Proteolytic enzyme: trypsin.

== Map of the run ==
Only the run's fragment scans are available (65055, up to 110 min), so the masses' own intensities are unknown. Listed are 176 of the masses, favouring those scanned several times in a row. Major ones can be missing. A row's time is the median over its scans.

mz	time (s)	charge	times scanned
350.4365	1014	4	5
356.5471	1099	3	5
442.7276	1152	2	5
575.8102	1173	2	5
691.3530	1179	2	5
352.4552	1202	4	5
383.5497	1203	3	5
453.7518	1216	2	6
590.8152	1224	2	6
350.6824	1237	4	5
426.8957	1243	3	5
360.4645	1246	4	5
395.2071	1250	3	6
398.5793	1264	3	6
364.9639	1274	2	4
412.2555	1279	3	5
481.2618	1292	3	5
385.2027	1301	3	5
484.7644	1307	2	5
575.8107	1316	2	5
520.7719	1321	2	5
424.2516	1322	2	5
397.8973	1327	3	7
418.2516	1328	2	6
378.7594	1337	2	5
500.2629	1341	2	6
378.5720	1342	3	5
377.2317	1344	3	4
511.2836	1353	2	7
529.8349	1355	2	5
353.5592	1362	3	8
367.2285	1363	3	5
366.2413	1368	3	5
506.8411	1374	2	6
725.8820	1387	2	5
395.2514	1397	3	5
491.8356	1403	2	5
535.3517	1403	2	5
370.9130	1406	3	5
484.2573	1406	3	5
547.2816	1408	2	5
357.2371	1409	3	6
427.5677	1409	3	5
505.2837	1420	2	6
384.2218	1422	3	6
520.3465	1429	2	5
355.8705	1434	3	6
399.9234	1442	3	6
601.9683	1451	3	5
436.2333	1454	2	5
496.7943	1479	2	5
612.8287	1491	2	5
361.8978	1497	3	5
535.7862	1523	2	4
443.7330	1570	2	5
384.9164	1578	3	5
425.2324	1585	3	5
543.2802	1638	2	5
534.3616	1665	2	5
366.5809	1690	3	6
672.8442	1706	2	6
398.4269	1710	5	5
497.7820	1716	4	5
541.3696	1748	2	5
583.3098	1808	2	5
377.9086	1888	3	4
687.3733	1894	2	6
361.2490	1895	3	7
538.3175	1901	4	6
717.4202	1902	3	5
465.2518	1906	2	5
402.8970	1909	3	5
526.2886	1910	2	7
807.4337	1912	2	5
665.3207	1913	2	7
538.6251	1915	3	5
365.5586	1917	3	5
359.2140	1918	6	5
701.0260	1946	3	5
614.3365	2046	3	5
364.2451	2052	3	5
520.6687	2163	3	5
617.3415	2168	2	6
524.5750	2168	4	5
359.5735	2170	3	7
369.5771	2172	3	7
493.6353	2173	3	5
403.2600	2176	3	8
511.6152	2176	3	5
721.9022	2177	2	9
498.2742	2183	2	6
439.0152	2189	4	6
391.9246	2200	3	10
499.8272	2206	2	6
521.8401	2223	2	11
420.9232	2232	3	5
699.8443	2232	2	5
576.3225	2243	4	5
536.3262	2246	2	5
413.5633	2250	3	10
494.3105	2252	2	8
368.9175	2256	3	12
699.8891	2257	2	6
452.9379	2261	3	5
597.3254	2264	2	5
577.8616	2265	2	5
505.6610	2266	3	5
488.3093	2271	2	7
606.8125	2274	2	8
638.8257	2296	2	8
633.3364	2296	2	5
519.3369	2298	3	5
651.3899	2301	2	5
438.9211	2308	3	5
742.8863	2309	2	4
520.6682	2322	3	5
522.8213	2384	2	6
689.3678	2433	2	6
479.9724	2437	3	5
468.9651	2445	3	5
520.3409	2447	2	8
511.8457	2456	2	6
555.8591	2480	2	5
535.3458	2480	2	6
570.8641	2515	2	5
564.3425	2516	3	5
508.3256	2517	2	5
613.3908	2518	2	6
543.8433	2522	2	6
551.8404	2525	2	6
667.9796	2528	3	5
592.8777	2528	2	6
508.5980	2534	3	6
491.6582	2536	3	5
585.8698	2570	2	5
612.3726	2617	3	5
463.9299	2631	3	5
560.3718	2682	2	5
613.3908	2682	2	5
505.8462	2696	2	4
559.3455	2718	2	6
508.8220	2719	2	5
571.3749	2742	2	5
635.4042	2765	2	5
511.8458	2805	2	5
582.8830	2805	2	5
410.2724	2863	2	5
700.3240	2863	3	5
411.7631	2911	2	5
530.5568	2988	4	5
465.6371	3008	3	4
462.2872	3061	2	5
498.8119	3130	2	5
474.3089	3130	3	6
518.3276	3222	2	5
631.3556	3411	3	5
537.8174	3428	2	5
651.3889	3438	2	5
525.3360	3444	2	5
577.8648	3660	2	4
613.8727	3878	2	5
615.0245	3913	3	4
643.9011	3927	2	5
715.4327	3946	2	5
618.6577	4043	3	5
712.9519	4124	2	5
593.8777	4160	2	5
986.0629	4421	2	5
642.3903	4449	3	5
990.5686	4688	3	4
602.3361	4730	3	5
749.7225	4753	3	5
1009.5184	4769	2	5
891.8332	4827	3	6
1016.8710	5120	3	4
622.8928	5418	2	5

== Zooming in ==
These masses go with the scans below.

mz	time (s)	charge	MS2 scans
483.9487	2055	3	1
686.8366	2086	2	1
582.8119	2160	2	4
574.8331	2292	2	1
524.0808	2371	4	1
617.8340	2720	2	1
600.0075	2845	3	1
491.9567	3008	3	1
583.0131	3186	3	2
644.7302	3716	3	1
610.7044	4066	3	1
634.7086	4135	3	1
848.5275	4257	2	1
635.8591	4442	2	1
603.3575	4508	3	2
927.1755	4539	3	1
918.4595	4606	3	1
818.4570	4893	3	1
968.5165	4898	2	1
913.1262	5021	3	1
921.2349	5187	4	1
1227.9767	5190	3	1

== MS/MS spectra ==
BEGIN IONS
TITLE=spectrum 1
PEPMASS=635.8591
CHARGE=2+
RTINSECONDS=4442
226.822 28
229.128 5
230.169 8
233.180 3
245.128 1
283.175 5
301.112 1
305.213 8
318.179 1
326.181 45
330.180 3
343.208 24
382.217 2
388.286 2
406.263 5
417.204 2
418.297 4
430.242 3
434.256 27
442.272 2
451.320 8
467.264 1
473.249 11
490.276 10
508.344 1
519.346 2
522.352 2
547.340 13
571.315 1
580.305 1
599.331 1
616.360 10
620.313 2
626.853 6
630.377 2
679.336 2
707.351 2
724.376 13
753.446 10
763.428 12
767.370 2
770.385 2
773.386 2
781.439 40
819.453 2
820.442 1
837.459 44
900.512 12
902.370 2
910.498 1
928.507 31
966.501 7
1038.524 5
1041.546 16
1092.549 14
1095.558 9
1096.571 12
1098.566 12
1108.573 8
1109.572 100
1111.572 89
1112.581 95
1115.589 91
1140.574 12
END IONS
Proposed peptide: (tmtpro)-EISFFPAR
Posterior probability: 0.98
Marked peaks:
* 326.18 = y_3-NH3
* 837.46 = y_7
* 781.44 = b_4
* 928.51 = b_5
* 434.26 = b_1
* 343.21 = y_3
* 724.38 = y_6
* 547.34 = b_2
* 900.51 = a_5
* 763.43 = b_4-H2O
* 473.25 = y_4-NH3
* 490.28 = y_4
* 753.45 = a_4
* 616.36 = b_3-H2O
* 305.21 = intact tag
* 626.85 = parent-H2O++
* 406.26 = a_1
* 229.13 = y_2-NH3
* 620.31 = y_5-NH3
* 707.35 = y_6-NH3
* 819.45 = y_7-H2O
* 519.35 = a_2
* 910.50 = b_5-H2O

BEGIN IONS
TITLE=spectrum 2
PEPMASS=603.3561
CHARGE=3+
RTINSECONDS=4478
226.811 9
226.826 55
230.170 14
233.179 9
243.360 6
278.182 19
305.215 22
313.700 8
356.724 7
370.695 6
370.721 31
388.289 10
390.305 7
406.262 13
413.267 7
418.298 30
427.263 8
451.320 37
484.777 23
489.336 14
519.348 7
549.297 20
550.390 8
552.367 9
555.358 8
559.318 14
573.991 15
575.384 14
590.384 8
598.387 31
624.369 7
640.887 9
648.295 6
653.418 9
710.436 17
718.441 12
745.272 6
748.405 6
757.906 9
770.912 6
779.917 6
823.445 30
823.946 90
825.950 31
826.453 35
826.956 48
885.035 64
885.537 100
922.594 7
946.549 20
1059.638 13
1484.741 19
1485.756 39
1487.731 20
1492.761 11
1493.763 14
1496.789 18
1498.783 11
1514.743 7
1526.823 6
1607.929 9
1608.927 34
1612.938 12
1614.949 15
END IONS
Proposed peptide: (tmtpro)-LHANIDEIFK(tmtpro)
Posterior probability: 0.99
Marked peaks:
* 451.32 = y_1
* 598.39 = y_2
* 370.72 = b_4++
* 418.30 = b_1
* 484.78 = b_6++
* 305.22 = intact tag
* 549.30 = b_7++
* 278.18 = b_2++
* 427.26 = b_5++
* 313.70 = b_3++
* 555.36 = b_2
* 390.31 = a_1

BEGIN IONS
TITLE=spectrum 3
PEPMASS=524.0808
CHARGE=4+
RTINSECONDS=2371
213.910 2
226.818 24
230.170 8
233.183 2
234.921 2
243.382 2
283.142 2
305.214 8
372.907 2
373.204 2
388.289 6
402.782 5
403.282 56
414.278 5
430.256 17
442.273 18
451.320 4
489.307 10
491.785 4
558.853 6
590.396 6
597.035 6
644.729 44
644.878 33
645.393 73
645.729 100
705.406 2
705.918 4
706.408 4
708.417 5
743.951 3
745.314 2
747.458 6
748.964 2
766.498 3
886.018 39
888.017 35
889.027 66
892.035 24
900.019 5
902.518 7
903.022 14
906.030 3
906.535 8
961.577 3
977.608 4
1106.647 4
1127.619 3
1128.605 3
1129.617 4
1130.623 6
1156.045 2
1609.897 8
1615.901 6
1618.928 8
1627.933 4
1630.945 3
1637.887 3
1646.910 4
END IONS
Proposed peptide: (tmtpro)-HIK(tmtpro)EGDVVK(tmtpro)R
Posterior probability: 0.99
Marked peaks:
* 403.28 = y_4++
* 644.88 = b_6++
* 442.27 = b_1
* 430.26 = b_6+++
* 489.31 = y_6++
* 305.21 = intact tag
* 590.40 = y_2-NH3
* 558.85 = b_4++
* 414.28 = a_1
* 1106.65 = y_7
* 977.61 = y_6
* 743.95 = b_8++
* 372.91 = b_4+++

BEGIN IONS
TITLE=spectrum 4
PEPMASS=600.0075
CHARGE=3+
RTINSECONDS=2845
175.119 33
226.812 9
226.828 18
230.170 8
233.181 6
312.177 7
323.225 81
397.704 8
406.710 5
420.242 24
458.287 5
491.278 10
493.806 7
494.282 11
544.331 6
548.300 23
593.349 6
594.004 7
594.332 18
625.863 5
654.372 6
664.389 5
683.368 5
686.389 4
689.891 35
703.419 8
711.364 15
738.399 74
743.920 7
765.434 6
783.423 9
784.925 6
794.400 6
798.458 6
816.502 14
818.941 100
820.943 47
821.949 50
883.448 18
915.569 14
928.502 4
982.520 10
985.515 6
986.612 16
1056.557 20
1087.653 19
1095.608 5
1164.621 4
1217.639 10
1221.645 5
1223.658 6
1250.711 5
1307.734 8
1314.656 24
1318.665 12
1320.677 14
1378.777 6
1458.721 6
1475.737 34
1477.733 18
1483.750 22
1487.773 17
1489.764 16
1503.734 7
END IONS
Proposed peptide: (tmtpro)-DQYEIRTHK(tmtpro)
Posterior probability: 0.85
Marked peaks:
* 689.89 = y_8++
* 420.24 = b_1
* 548.30 = b_2
* 1087.65 = y_6
* 594.33 = parent-NH3+++
* 711.36 = b_3
* 594.00 = parent-H2O+++
* 544.33 = y_6++
* 1378.78 = y_8
* 683.37 = a_3
* 625.86 = y_7++
* 1250.71 = y_7

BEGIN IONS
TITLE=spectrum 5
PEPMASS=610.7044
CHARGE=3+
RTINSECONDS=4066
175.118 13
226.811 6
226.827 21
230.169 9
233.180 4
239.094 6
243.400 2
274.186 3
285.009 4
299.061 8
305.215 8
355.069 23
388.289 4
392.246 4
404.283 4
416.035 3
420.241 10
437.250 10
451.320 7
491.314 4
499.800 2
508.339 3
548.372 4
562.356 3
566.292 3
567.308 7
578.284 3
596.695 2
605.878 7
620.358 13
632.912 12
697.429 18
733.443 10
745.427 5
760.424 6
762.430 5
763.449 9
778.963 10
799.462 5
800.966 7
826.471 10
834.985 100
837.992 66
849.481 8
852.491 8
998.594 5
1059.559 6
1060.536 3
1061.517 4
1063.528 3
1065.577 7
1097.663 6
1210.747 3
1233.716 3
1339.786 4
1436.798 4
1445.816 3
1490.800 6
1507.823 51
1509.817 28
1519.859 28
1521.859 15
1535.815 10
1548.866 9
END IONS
Proposed peptide: (tmtpro)-SVELVK(tmtpro)EYVR
Posterior probability: 0.99
Marked peaks:
* 697.43 = b_7++
* 175.12 = y_1
* 620.36 = b_3
* 632.91 = b_6++
* 733.44 = b_4
* 437.25 = y_3
* 778.96 = b_8++
* 305.22 = intact tag
* 605.88 = y_7++
* 1097.66 = y_6
* 998.59 = y_5
* 392.25 = b_1
* 491.31 = b_2
* 1339.79 = y_8
* 566.29 = y_4
* 274.19 = y_2
* 1210.75 = y_7
* 499.80 = y_5++

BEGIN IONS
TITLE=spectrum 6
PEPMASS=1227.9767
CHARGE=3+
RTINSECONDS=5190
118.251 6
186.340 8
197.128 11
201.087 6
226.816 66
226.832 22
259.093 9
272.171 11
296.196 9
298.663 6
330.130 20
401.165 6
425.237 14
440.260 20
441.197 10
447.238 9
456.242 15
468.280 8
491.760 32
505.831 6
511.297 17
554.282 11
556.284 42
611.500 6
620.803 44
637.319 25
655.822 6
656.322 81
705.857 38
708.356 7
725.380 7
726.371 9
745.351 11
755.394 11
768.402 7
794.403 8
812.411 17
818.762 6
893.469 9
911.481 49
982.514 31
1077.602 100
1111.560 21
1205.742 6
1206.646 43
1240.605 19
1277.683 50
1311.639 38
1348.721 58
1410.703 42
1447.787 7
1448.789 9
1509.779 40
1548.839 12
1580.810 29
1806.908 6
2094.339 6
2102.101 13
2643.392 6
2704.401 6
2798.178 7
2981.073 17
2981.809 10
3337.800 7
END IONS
Proposed peptide: (tmtpro)-YEQSVAEEAVVAPVVEETVAAEPIVQEAPAPR
Posterior probability: 0.99
Marked peaks:
* 1077.60 = y_10
* 1348.72 = y_13
* 1277.68 = y_12
* 911.48 = b_5
* 1206.65 = y_11
* 1410.70 = b_10
* 1509.78 = b_11
* 1311.64 = b_9
* 982.51 = b_6
* 1580.81 = b_12
* 1111.56 = b_7
* 440.26 = y_4
* 330.13 = internal AEE
* 1240.61 = b_8
* 812.41 = b_4
* 511.30 = y_5
* 425.24 = y_8-H2O++
* 2102.10 = y_20
* 1548.84 = y_15
* 272.17 = y_2
* 197.13 = internal PV
* 554.28 = internal PVVEE
* 893.47 = b_5-H2O
* 1448.79 = y_14 13C
* 259.09 = internal EE
* 296.20 = internal PVV
* 794.40 = b_4-H2O
* 468.28 = b_1
* 768.40 = y_7
* 1447.79 = y_14
* 725.38 = b_3
* 708.36 = b_3-NH3
* 1806.91 = y_17
* 401.17 = internal AEEA
* 201.09 = internal AE

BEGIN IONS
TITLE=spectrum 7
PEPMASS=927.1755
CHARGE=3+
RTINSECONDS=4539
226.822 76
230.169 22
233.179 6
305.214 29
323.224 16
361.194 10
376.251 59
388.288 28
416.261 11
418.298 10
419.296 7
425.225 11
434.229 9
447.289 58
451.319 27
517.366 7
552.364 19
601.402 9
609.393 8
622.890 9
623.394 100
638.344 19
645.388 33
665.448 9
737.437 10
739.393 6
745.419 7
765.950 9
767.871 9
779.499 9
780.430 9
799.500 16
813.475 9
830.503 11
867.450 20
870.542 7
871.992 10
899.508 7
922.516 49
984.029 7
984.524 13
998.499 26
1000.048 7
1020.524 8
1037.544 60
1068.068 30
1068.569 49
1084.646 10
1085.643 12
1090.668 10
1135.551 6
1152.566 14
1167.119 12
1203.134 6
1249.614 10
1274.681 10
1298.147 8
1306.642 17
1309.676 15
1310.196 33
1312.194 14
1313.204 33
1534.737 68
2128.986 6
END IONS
Proposed peptide: (tmtpro)-AAPTPAK(tmtpro)PMGPN(deam)DYMVIGLAR
Posterior probability: 0.99
Marked peaks:
* 623.39 = b_7++
* 1534.74 = y_14
* 1037.54 = y_9
* 376.25 = b_1
* 447.29 = b_2
* 1068.57 = y_17++ 13C
* 922.52 = y_8
* 645.39 = b_4
* 1068.07 = y_17++
* 305.21 = intact tag
* 1306.64 = y_12
* 799.50 = internal PTPAK(tmtpro)
* 1152.57 = y_10
* 984.52 = y_15++ 13C
* 1167.12 = y_19++
* 416.26 = y_4
* 737.44 = b_9++
* 1249.61 = y_11
* 871.99 = b_12++
* 765.95 = b_10++
* 601.40 = internal PAK(tmtpro)
* 767.87 = y_14++
* 813.48 = b_6
* 1020.52 = y_9-NH3
* 419.30 = a_2
* 984.03 = y_15++
* 1135.55 = y_10-NH3

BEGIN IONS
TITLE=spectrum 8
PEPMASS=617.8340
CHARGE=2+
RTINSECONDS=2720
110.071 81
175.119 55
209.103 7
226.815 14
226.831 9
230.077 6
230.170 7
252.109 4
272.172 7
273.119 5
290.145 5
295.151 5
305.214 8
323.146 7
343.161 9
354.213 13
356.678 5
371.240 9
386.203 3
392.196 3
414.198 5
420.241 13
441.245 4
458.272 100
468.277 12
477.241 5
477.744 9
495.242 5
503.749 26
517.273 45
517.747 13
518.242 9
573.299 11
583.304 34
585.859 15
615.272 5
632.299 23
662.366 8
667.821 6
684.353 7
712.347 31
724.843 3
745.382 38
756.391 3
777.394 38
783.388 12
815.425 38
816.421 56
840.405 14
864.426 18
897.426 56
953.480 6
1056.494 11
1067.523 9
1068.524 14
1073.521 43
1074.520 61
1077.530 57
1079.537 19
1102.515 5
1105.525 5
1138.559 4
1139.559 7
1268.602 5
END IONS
Proposed peptide: (tmtpro)-DLEDSPVR
Posterior probability: 0.99
Marked peaks:
* 458.27 = y_4
* 175.12 = y_1
* 777.39 = b_4
* 815.43 = y_7
* 864.43 = b_5
* 420.24 = b_1
* 354.21 = y_3-NH3
* 573.30 = y_5
* 371.24 = y_3
* 343.16 = y_6-NH3++
* 305.21 = intact tag
* 662.37 = b_3
* 441.25 = y_4-NH3

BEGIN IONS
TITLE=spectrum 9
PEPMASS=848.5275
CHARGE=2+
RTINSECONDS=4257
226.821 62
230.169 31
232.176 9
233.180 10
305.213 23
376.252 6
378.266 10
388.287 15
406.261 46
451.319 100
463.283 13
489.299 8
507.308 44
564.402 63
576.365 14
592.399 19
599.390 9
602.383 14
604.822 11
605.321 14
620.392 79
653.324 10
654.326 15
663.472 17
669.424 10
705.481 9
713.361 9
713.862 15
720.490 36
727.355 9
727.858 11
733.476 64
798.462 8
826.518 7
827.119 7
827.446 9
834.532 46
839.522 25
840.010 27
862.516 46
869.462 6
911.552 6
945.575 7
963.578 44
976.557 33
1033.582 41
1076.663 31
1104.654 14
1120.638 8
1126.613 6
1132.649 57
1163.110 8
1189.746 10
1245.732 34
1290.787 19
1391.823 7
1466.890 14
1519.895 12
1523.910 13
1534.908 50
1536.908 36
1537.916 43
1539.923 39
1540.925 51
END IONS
Proposed peptide: (tmtpro)-TTLIENGVLK(tmtpro)
Posterior probability: 0.99
Marked peaks:
* 451.32 = y_1
* 620.39 = b_3
* 733.48 = b_4
* 564.40 = y_2
* 1132.65 = b_8
* 862.52 = b_5
* 834.53 = y_5
* 406.26 = b_1
* 963.58 = y_6
* 507.31 = b_2
* 1033.58 = b_7
* 720.49 = y_4
* 1245.73 = b_9
* 976.56 = b_6
* 1076.66 = y_7
* 840.01 = parent-NH3++
* 839.52 = parent-H2O++
* 305.21 = intact tag
* 592.40 = a_3
* 1290.79 = y_9
* 663.47 = y_3
* 1104.65 = a_8
* 602.38 = b_3-H2O
* 378.27 = a_1
* 1189.75 = y_8
* 705.48 = a_4
* 489.30 = b_2-H2O

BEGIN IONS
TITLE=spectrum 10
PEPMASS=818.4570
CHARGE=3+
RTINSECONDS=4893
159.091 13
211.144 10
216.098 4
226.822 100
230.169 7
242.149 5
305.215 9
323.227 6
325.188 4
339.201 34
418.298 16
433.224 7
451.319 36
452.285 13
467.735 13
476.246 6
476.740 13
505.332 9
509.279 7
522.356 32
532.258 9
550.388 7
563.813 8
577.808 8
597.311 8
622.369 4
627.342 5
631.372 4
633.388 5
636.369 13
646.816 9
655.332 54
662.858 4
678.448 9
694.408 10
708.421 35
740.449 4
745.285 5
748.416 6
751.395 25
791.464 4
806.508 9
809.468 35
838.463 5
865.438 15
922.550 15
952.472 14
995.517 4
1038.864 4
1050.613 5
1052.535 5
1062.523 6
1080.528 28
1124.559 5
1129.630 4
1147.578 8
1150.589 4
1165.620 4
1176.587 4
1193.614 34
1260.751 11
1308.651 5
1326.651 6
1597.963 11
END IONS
Proposed peptide: (tmtpro)-LSMDNSQLPLQLTGEAK(tmtpro)
Posterior probability: 0.99
Marked peaks:
* 451.32 = y_1
* 708.42 = y_4
* 809.47 = y_5
* 339.20 = internal QLP
* 1193.61 = b_8
* 522.36 = y_2
* 1080.53 = b_7
* 751.40 = b_4
* 418.30 = b_1
* 922.55 = y_6
* 865.44 = b_5
* 952.47 = b_6
* 636.37 = b_3
* 452.29 = internal QLPL
* 1260.75 = y_9
* 211.14 = internal LP
* 505.33 = b_2
* 305.22 = intact tag
* 1062.52 = b_7-H2O
* 1050.61 = y_7
* 633.39 = y_3-H2O
* 1052.54 = a_7
* 242.15 = internal QL
* 1176.59 = b_8-NH3
* 622.37 = y_9-NH3++
* 1165.62 = a_8
* 791.46 = y_5-H2O
* 216.10 = internal SQ
Probable co-eluting peptide: (tmtpro)-FELWDETTWHQQVK(tmtpro), charge 3, m/z 819.10; its peaks: y_2 550.39, y_3 678.45, b_3 694.41, y_4 806.51, b_5 995.52, b_6 1124.56, b_8 1326.65

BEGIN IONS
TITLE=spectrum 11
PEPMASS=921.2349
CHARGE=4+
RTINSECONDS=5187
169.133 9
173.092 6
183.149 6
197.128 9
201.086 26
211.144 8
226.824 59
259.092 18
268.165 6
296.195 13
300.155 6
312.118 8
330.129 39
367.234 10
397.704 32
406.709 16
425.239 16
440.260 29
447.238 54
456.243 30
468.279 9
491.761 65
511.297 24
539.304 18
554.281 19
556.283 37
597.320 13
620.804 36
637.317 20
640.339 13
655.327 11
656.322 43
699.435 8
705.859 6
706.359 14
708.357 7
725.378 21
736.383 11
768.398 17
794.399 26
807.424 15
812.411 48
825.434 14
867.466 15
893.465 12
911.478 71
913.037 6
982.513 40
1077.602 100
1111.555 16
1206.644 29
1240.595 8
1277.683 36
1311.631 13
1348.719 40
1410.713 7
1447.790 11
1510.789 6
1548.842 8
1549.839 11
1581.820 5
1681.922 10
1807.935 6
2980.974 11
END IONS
Same neutral mass as scan 6, in a different charge state and at about the same time. Shared peaks include that scan's y_5, y_7, y_10, y_11, y_12, y_13, y_14 and y_15.
Proposed peptide: (tmtpro)-YEQSVAEEAVVAPVVEETVAAEPIVQEAPAPR
Posterior probability: 0.99
Marked peaks:
* 1077.60 = y_10
* 911.48 = b_5
* 812.41 = b_4
* 982.51 = b_6
* 1348.72 = y_13
* 330.13 = internal AEE
* 1277.68 = y_12
* 440.26 = y_4
* 1206.64 = y_11
* 201.09 = internal AE
* 794.40 = b_4-H2O
* 511.30 = y_5
* 725.38 = b_3
* 554.28 = internal PVVEE
* 259.09 = internal EE
* 539.30 = y_10++
* 768.40 = y_7
* 1111.56 = b_7
* 425.24 = internal PVVE
* 867.47 = y_8
* 640.34 = y_6
* 296.20 = internal PVV
* 1311.63 = b_9
* 597.32 = b_2
* 893.47 = b_5-H2O
* 1447.79 = y_14
* 655.33 = internal PVVEET
* 1549.84 = y_15 13C
* 367.23 = internal VVAP
* 468.28 = b_1
* 197.13 = internal PV
* 169.13 = internal PV-CO
* 312.12 = internal AEE-H2O
* 1240.60 = b_8
* 211.14 = internal PI
* 1548.84 = y_15
* 1410.71 = b_10
* 708.36 = b_3-NH3
* 300.16 = internal VAE
* 173.09 = internal AE-CO
* 268.17 = internal VAP
* 183.15 = internal PI-CO

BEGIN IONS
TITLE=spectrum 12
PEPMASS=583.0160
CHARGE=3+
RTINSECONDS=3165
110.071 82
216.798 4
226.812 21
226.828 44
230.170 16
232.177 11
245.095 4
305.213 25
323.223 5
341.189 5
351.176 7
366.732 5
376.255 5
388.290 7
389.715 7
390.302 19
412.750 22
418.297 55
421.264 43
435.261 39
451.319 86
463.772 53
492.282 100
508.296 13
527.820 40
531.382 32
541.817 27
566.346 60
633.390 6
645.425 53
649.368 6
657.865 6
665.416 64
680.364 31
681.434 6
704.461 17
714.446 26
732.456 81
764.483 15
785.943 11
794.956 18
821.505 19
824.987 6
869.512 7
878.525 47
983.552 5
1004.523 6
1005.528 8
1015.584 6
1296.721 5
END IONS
Proposed peptide: (tmtpro)-IINSHGGVVDK(tmtpro)
Posterior probability: 0.99
Marked peaks:
* 492.28 = b_7++
* 451.32 = y_1
* 110.07 = immonium H
* 732.46 = b_4
* 665.42 = y_3
* 566.35 = y_2
* 418.30 = b_1
* 645.43 = b_3
* 463.77 = b_6++
* 878.53 = y_6
* 435.26 = b_5++
* 531.38 = b_2
* 541.82 = b_8++
* 714.45 = b_4-H2O
* 305.21 = intact tag
* 821.51 = y_5
* 390.30 = a_1
* 704.46 = a_4
* 764.48 = y_4
* 508.30 = y_7++
* 351.18 = internal HGGV
* 869.51 = b_5
* 1015.58 = y_7
* 1296.72 = b_10
* 983.55 = b_7

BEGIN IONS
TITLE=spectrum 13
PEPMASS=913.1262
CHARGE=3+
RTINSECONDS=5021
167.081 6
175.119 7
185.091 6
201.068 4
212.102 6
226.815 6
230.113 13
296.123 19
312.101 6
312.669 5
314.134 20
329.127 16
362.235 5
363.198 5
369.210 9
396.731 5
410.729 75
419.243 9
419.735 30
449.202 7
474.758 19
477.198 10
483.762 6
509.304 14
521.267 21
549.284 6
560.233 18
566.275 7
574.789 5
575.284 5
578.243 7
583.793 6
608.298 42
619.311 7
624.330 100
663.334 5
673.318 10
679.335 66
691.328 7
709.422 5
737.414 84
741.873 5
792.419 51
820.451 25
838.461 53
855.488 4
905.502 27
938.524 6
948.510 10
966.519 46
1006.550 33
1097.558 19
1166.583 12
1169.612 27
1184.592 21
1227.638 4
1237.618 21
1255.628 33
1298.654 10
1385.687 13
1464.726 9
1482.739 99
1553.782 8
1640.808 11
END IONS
Proposed peptide: (tmtpro)-GFDLTQMSAPSEYTLIASGTSTR
Posterior probability: 0.99
Marked peaks:
* 624.33 = b_3
* 1482.74 = y_14
* 737.41 = b_4
* 679.34 = y_7
* 838.46 = b_5
* 792.42 = y_8
* 966.52 = b_6
* 608.30 = y_6
* 1006.55 = y_10
* 1255.63 = b_9
* 905.50 = y_9
* 1169.61 = y_11
* 820.45 = b_5-H2O
* 521.27 = y_5
* 1237.62 = b_9-H2O
* 1184.59 = b_8
* 314.13 = internal PSE
* 1097.56 = b_7
* 296.12 = internal PSE-H2O
* 509.30 = b_2
* 1385.69 = y_13
* 230.11 = internal TQ
* 1166.58 = b_8-H2O
* 1640.81 = y_16
* 1298.65 = y_12
* 477.20 = internal PSEY
* 948.51 = b_6-H2O
* 1464.73 = y_14-H2O
* 1553.78 = y_15
* 175.12 = y_1
* 691.33 = internal PSEYTL
* 578.24 = internal PSEYT
* 938.52 = a_6
* 167.08 = internal PS-H2O
* 185.09 = internal PS
* 212.10 = internal TQ-H2O
* 362.24 = b_1
* 363.20 = y_3
* 741.87 = y_14++
* 709.42 = a_4
* 1227.64 = a_9

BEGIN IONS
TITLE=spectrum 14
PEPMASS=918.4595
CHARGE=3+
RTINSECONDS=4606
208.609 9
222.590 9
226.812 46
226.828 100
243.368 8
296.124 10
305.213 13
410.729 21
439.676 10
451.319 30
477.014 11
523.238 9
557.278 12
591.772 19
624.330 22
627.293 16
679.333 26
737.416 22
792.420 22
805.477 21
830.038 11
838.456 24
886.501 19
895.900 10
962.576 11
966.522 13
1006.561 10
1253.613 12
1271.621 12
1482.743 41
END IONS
Against scan 13, the neutral mass is about 16.00 Da heavier. Shared peaks include scan 13's b_3, b_4, b_5, b_6, y_7, y_8, y_10 and y_14. Moved by the same mass: scan 13's b_9 to 1271.62.
Proposed peptide: (tmtpro)-GFDLTQM(ox)SAPSEYTLIASGTSTR
Posterior probability: 0.90
Marked peaks:
* 1482.74 = y_14
* 679.33 = y_7
* 838.46 = b_5
* 792.42 = y_8
* 624.33 = b_3
* 737.42 = b_4
* 305.21 = intact tag
* 966.52 = b_6
* 1271.62 = b_9
* 1253.61 = b_9-H2O
* 1006.56 = y_10

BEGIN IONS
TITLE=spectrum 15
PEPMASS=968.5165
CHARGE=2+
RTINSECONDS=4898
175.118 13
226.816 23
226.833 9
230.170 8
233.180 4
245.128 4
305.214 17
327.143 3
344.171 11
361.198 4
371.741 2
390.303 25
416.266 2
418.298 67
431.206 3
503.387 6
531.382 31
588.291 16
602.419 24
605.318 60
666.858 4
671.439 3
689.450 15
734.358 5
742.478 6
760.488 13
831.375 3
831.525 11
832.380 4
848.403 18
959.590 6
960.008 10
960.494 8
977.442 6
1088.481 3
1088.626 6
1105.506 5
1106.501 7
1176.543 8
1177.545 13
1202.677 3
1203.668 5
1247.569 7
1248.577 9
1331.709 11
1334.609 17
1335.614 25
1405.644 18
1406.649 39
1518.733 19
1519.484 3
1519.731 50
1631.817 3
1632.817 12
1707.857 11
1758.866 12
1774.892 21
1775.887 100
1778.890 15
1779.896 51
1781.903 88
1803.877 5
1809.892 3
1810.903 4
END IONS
Proposed peptide: (tmtpro)-LLASAAQENEPFWR
Posterior probability: 0.99
Marked peaks:
* 418.30 = b_1
* 605.32 = y_4
* 531.38 = b_2
* 1335.61 = y_11 13C
* 390.30 = a_1
* 602.42 = b_3
* 1518.73 = y_13
* 1405.64 = y_12
* 848.40 = y_6
* 1334.61 = y_11
* 305.21 = intact tag
* 588.29 = y_4-NH3
* 689.45 = b_4
* 175.12 = y_1
* 760.49 = b_5
* 344.17 = y_2-NH3
* 831.53 = b_6
* 1331.71 = b_10
* 960.01 = parent-NH3++
* 1248.58 = y_10 13C
* 1176.54 = y_9
* 1247.57 = y_10
* 1088.63 = b_8
* 959.59 = b_7
* 742.48 = b_5-H2O
* 503.39 = a_2
* 977.44 = y_7
* 734.36 = y_5
* 1105.51 = y_8
* 361.20 = y_2
* 245.13 = internal PF
* 831.38 = y_6-NH3
* 1088.48 = y_8-NH3
* 671.44 = b_4-H2O
* 431.21 = internal PFW
* 1202.68 = b_9

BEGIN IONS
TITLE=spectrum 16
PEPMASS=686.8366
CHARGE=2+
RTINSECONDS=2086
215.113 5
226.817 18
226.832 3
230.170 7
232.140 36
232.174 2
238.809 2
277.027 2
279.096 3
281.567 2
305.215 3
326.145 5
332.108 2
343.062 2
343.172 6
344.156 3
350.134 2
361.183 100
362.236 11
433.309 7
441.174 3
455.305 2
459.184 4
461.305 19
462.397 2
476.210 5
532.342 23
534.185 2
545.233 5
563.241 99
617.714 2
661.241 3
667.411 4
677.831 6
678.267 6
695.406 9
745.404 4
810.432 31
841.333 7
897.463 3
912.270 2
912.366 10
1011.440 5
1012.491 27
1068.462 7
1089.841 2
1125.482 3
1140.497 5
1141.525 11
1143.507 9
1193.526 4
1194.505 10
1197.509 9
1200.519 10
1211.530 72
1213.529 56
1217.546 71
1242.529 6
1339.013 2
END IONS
Proposed peptide: (tmtpro)-GVAYDSDEGR
Posterior probability: 0.99
Marked peaks:
* 361.18 = y_3
* 563.24 = y_5
* 232.14 = y_2
* 810.43 = b_5
* 1012.49 = b_7
* 532.34 = b_3
* 461.31 = b_2
* 362.24 = b_1
* 1141.53 = b_8
* 912.37 = y_8
* 695.41 = b_4
* 841.33 = y_7
* 433.31 = a_2
* 677.83 = parent-H2O++
* 343.17 = y_3-H2O
* 678.27 = y_6
* 476.21 = y_4
* 1011.44 = y_9
* 215.11 = y_2-NH3
* 545.23 = y_5-H2O
* 667.41 = a_4
* 459.18 = y_4-NH3
* 897.46 = b_6
* 661.24 = y_6-NH3
* 305.22 = intact tag
* 344.16 = y_3-NH3
* 279.10 = internal YD
* 332.11 = internal SDE
* 350.13 = internal AYD

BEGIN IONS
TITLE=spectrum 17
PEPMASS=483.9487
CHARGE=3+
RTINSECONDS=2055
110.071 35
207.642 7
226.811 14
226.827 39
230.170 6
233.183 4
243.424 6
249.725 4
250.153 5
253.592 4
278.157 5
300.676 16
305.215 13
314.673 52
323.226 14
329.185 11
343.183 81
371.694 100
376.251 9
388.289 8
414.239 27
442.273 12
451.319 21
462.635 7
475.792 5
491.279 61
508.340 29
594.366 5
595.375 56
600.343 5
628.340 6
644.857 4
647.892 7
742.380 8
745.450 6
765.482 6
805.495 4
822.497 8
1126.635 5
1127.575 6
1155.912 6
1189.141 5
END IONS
Proposed peptide: (tmtpro)-ADHGGISGK(tmtpro)
Posterior probability: 0.99
Marked peaks:
* 371.69 = b_5++
* 343.18 = b_4++
* 491.28 = b_2
* 595.38 = y_3
* 314.67 = b_3++
* 110.07 = immonium H
* 508.34 = y_2
* 451.32 = y_1
* 305.22 = intact tag
* 376.25 = b_1
* 742.38 = b_5
* 822.50 = y_6
* 628.34 = b_3
* 765.48 = y_5
* 600.34 = a_3

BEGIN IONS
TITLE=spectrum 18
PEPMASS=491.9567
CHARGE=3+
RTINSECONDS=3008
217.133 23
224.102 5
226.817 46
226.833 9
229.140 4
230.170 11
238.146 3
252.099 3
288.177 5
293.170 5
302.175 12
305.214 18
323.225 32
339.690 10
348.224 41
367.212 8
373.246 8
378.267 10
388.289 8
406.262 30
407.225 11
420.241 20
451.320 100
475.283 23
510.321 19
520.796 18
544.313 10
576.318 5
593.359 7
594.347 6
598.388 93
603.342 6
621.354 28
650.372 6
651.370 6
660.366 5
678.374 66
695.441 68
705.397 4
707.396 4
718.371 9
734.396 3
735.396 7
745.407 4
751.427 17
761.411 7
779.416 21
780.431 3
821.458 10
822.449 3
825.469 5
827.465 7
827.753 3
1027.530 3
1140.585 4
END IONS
Proposed peptide: (tmtpro)-TSQGTPFK(tmtpro)
Posterior probability: 0.99
Marked peaks:
* 451.32 = y_1
* 598.39 = y_2
* 695.44 = y_3
* 678.37 = b_4
* 348.22 = y_3++
* 406.26 = b_1
* 621.35 = b_3
* 475.28 = b_2-H2O
* 779.42 = b_5
* 305.21 = intact tag
* 751.43 = a_5
* 378.27 = a_1
* 761.41 = b_5-H2O
* 593.36 = a_3
* 603.34 = b_3-H2O
* 660.37 = b_4-H2O

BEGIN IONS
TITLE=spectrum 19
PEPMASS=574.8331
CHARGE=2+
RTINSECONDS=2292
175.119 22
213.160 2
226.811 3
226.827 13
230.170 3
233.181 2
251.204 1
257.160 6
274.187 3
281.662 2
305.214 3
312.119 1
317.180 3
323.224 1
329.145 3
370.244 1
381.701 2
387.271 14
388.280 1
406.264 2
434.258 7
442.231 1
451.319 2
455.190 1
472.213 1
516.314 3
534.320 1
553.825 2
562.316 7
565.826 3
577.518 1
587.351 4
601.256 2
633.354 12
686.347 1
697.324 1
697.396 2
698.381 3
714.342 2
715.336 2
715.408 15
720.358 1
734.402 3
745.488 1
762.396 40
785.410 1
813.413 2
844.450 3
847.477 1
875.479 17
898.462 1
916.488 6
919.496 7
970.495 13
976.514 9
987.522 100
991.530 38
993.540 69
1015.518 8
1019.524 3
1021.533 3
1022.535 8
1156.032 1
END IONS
Proposed peptide: (tmtpro)-EQAEIVR
Posterior probability: 0.99
Marked peaks:
* 762.40 = b_4
* 175.12 = y_1
* 875.48 = b_5
* 715.41 = y_6
* 387.27 = y_3
* 633.35 = b_3
* 434.26 = b_1
* 562.32 = b_2
* 257.16 = y_2-NH3
* 587.35 = y_5
* 734.40 = a_4
* 565.83 = parent-H2O++
* 329.15 = internal QAE
* 274.19 = y_2
* 305.21 = intact tag
* 698.38 = y_6-NH3
* 516.31 = y_4
* 697.40 = y_6-H2O
* 406.26 = a_1
* 442.23 = internal QAEI
* 370.24 = y_3-NH3
* 534.32 = a_2

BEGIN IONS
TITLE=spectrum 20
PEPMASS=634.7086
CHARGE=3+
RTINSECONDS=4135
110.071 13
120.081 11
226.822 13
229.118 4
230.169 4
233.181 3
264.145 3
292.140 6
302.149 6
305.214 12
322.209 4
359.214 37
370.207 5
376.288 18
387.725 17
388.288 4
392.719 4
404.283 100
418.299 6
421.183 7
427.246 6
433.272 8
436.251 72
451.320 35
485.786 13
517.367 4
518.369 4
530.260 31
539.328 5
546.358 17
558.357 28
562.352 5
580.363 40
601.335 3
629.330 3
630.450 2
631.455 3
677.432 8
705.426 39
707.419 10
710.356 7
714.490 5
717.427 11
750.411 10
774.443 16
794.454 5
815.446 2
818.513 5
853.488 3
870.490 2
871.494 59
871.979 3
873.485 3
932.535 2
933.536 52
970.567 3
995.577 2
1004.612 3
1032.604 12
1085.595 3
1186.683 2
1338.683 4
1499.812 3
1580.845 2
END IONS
Proposed peptide: (tmtpro)-QLPPPASLSPAPLPGR
Posterior probability: 0.90
Marked peaks:
* 546.36 = b_2
* 305.21 = intact tag
* 707.42 = y_7
* 433.27 = b_1
* 794.45 = y_8
* 539.33 = y_5
* 518.37 = a_2
* 995.58 = b_7

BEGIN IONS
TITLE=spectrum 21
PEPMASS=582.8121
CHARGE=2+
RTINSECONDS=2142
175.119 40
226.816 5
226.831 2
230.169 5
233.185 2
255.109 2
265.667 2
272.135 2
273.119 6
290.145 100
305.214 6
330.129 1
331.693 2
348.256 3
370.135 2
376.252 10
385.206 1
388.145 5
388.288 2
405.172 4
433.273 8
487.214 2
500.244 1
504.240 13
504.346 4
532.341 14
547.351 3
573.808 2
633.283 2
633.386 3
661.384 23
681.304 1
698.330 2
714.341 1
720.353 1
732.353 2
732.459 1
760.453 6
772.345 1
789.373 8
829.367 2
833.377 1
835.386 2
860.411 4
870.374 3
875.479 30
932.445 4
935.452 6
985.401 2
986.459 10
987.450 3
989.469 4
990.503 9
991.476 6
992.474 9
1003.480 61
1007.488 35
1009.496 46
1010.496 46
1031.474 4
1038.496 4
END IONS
Proposed peptide: (tmtpro)-AGVEVDDR
Posterior probability: 0.99
Marked peaks:
* 290.15 = y_2
* 175.12 = y_1
* 875.48 = b_6
* 661.38 = b_4
* 532.34 = b_3
* 504.24 = y_4
* 376.25 = b_1
* 990.50 = b_7
* 433.27 = b_2
* 789.37 = y_7
* 273.12 = y_2-NH3
* 760.45 = b_5
* 305.21 = intact tag
* 388.15 = y_3-NH3
* 504.35 = a_3
* 405.17 = y_3
* 633.39 = a_4
* 348.26 = a_1
* 573.81 = parent-H2O++
* 487.21 = y_4-NH3
* 633.28 = y_5
* 732.35 = y_6
* 272.14 = y_2-H2O
* 714.34 = y_6-H2O
* 772.35 = y_7-NH3
* 732.46 = a_5
* 385.21 = internal GVEV
* 330.13 = internal VDD

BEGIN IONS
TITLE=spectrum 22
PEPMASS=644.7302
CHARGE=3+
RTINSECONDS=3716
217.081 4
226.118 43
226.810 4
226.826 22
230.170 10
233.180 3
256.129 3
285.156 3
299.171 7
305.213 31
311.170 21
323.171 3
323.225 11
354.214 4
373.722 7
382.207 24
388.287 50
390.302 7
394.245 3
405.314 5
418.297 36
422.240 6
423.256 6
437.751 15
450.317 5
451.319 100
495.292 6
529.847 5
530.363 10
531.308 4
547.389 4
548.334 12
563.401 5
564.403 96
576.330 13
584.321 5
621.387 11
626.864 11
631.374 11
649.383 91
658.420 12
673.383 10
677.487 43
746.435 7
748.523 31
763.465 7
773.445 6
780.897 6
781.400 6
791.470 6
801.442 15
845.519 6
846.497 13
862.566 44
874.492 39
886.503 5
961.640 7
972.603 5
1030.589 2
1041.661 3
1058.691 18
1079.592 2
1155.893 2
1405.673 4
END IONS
Proposed peptide: TDK(tmtpro)PQPVNALLK(tmtpro)
Posterior probability: 0.99
Marked peaks:
* 451.32 = y_1
* 564.40 = y_2
* 649.38 = b_3
* 862.57 = y_5
* 677.49 = y_3
* 226.12 = internal PQ
* 874.49 = b_5
* 305.21 = intact tag
* 748.52 = y_4
* 382.21 = internal PVNA
* 311.17 = internal PVN
* 1058.69 = y_7
* 437.75 = b_5++
* 846.50 = a_5
* 548.33 = internal DK(tmtpro)
* 658.42 = internal K(tmtpro)PQ
* 621.39 = a_3
* 631.37 = b_3-H2O
* 530.36 = internal K(tmtpro)P
* 373.72 = b_4++
* 746.44 = b_4
* 961.64 = y_6
* 299.17 = internal NAL
* 422.24 = internal PQPV
* 495.29 = internal PVNAL
* 773.45 = internal DK(tmtpro)PQ
* 529.85 = y_7++
* 584.32 = b_8-NH3++
* 217.08 = b_2
* 323.17 = internal PQP
* 285.16 = internal VNA
* 1041.66 = y_7-NH3

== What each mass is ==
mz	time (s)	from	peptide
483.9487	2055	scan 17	(tmtpro)-ADHGGISGK(tmtpro)
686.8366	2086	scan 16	(tmtpro)-GVAYDSDEGR
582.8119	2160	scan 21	(tmtpro)-AGVEVDDR
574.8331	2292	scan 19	(tmtpro)-EQAEIVR
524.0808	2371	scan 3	(tmtpro)-HIK(tmtpro)EGDVVK(tmtpro)R
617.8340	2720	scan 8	(tmtpro)-DLEDSPVR
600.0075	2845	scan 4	(tmtpro)-DQYEIRTHK(tmtpro)
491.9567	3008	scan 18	(tmtpro)-TSQGTPFK(tmtpro)
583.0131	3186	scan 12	(tmtpro)-IINSHGGVVDK(tmtpro)
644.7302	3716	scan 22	TDK(tmtpro)PQPVNALLK(tmtpro)
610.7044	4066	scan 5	(tmtpro)-SVELVK(tmtpro)EYVR
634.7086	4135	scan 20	(tmtpro)-QLPPPASLSPAPLPGR
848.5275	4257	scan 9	(tmtpro)-TTLIENGVLK(tmtpro)
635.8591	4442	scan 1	(tmtpro)-EISFFPAR
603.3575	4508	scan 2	(tmtpro)-LHANIDEIFK(tmtpro)
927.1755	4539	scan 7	(tmtpro)-AAPTPAK(tmtpro)PMGPN(deam)DYMVIGLAR
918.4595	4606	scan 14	(tmtpro)-GFDLTQM(ox)SAPSEYTLIASGTSTR
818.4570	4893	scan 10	(tmtpro)-LSMDNSQLPLQLTGEAK(tmtpro)
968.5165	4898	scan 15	(tmtpro)-LLASAAQENEPFWR
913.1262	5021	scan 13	(tmtpro)-GFDLTQMSAPSEYTLIASGTSTR
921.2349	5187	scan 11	(tmtpro)-YEQSVAEEAVVAPVVEETVAAEPIVQEAPAPR
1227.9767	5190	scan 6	(tmtpro)-YEQSVAEEAVVAPVVEETVAAEPIVQEAPAPR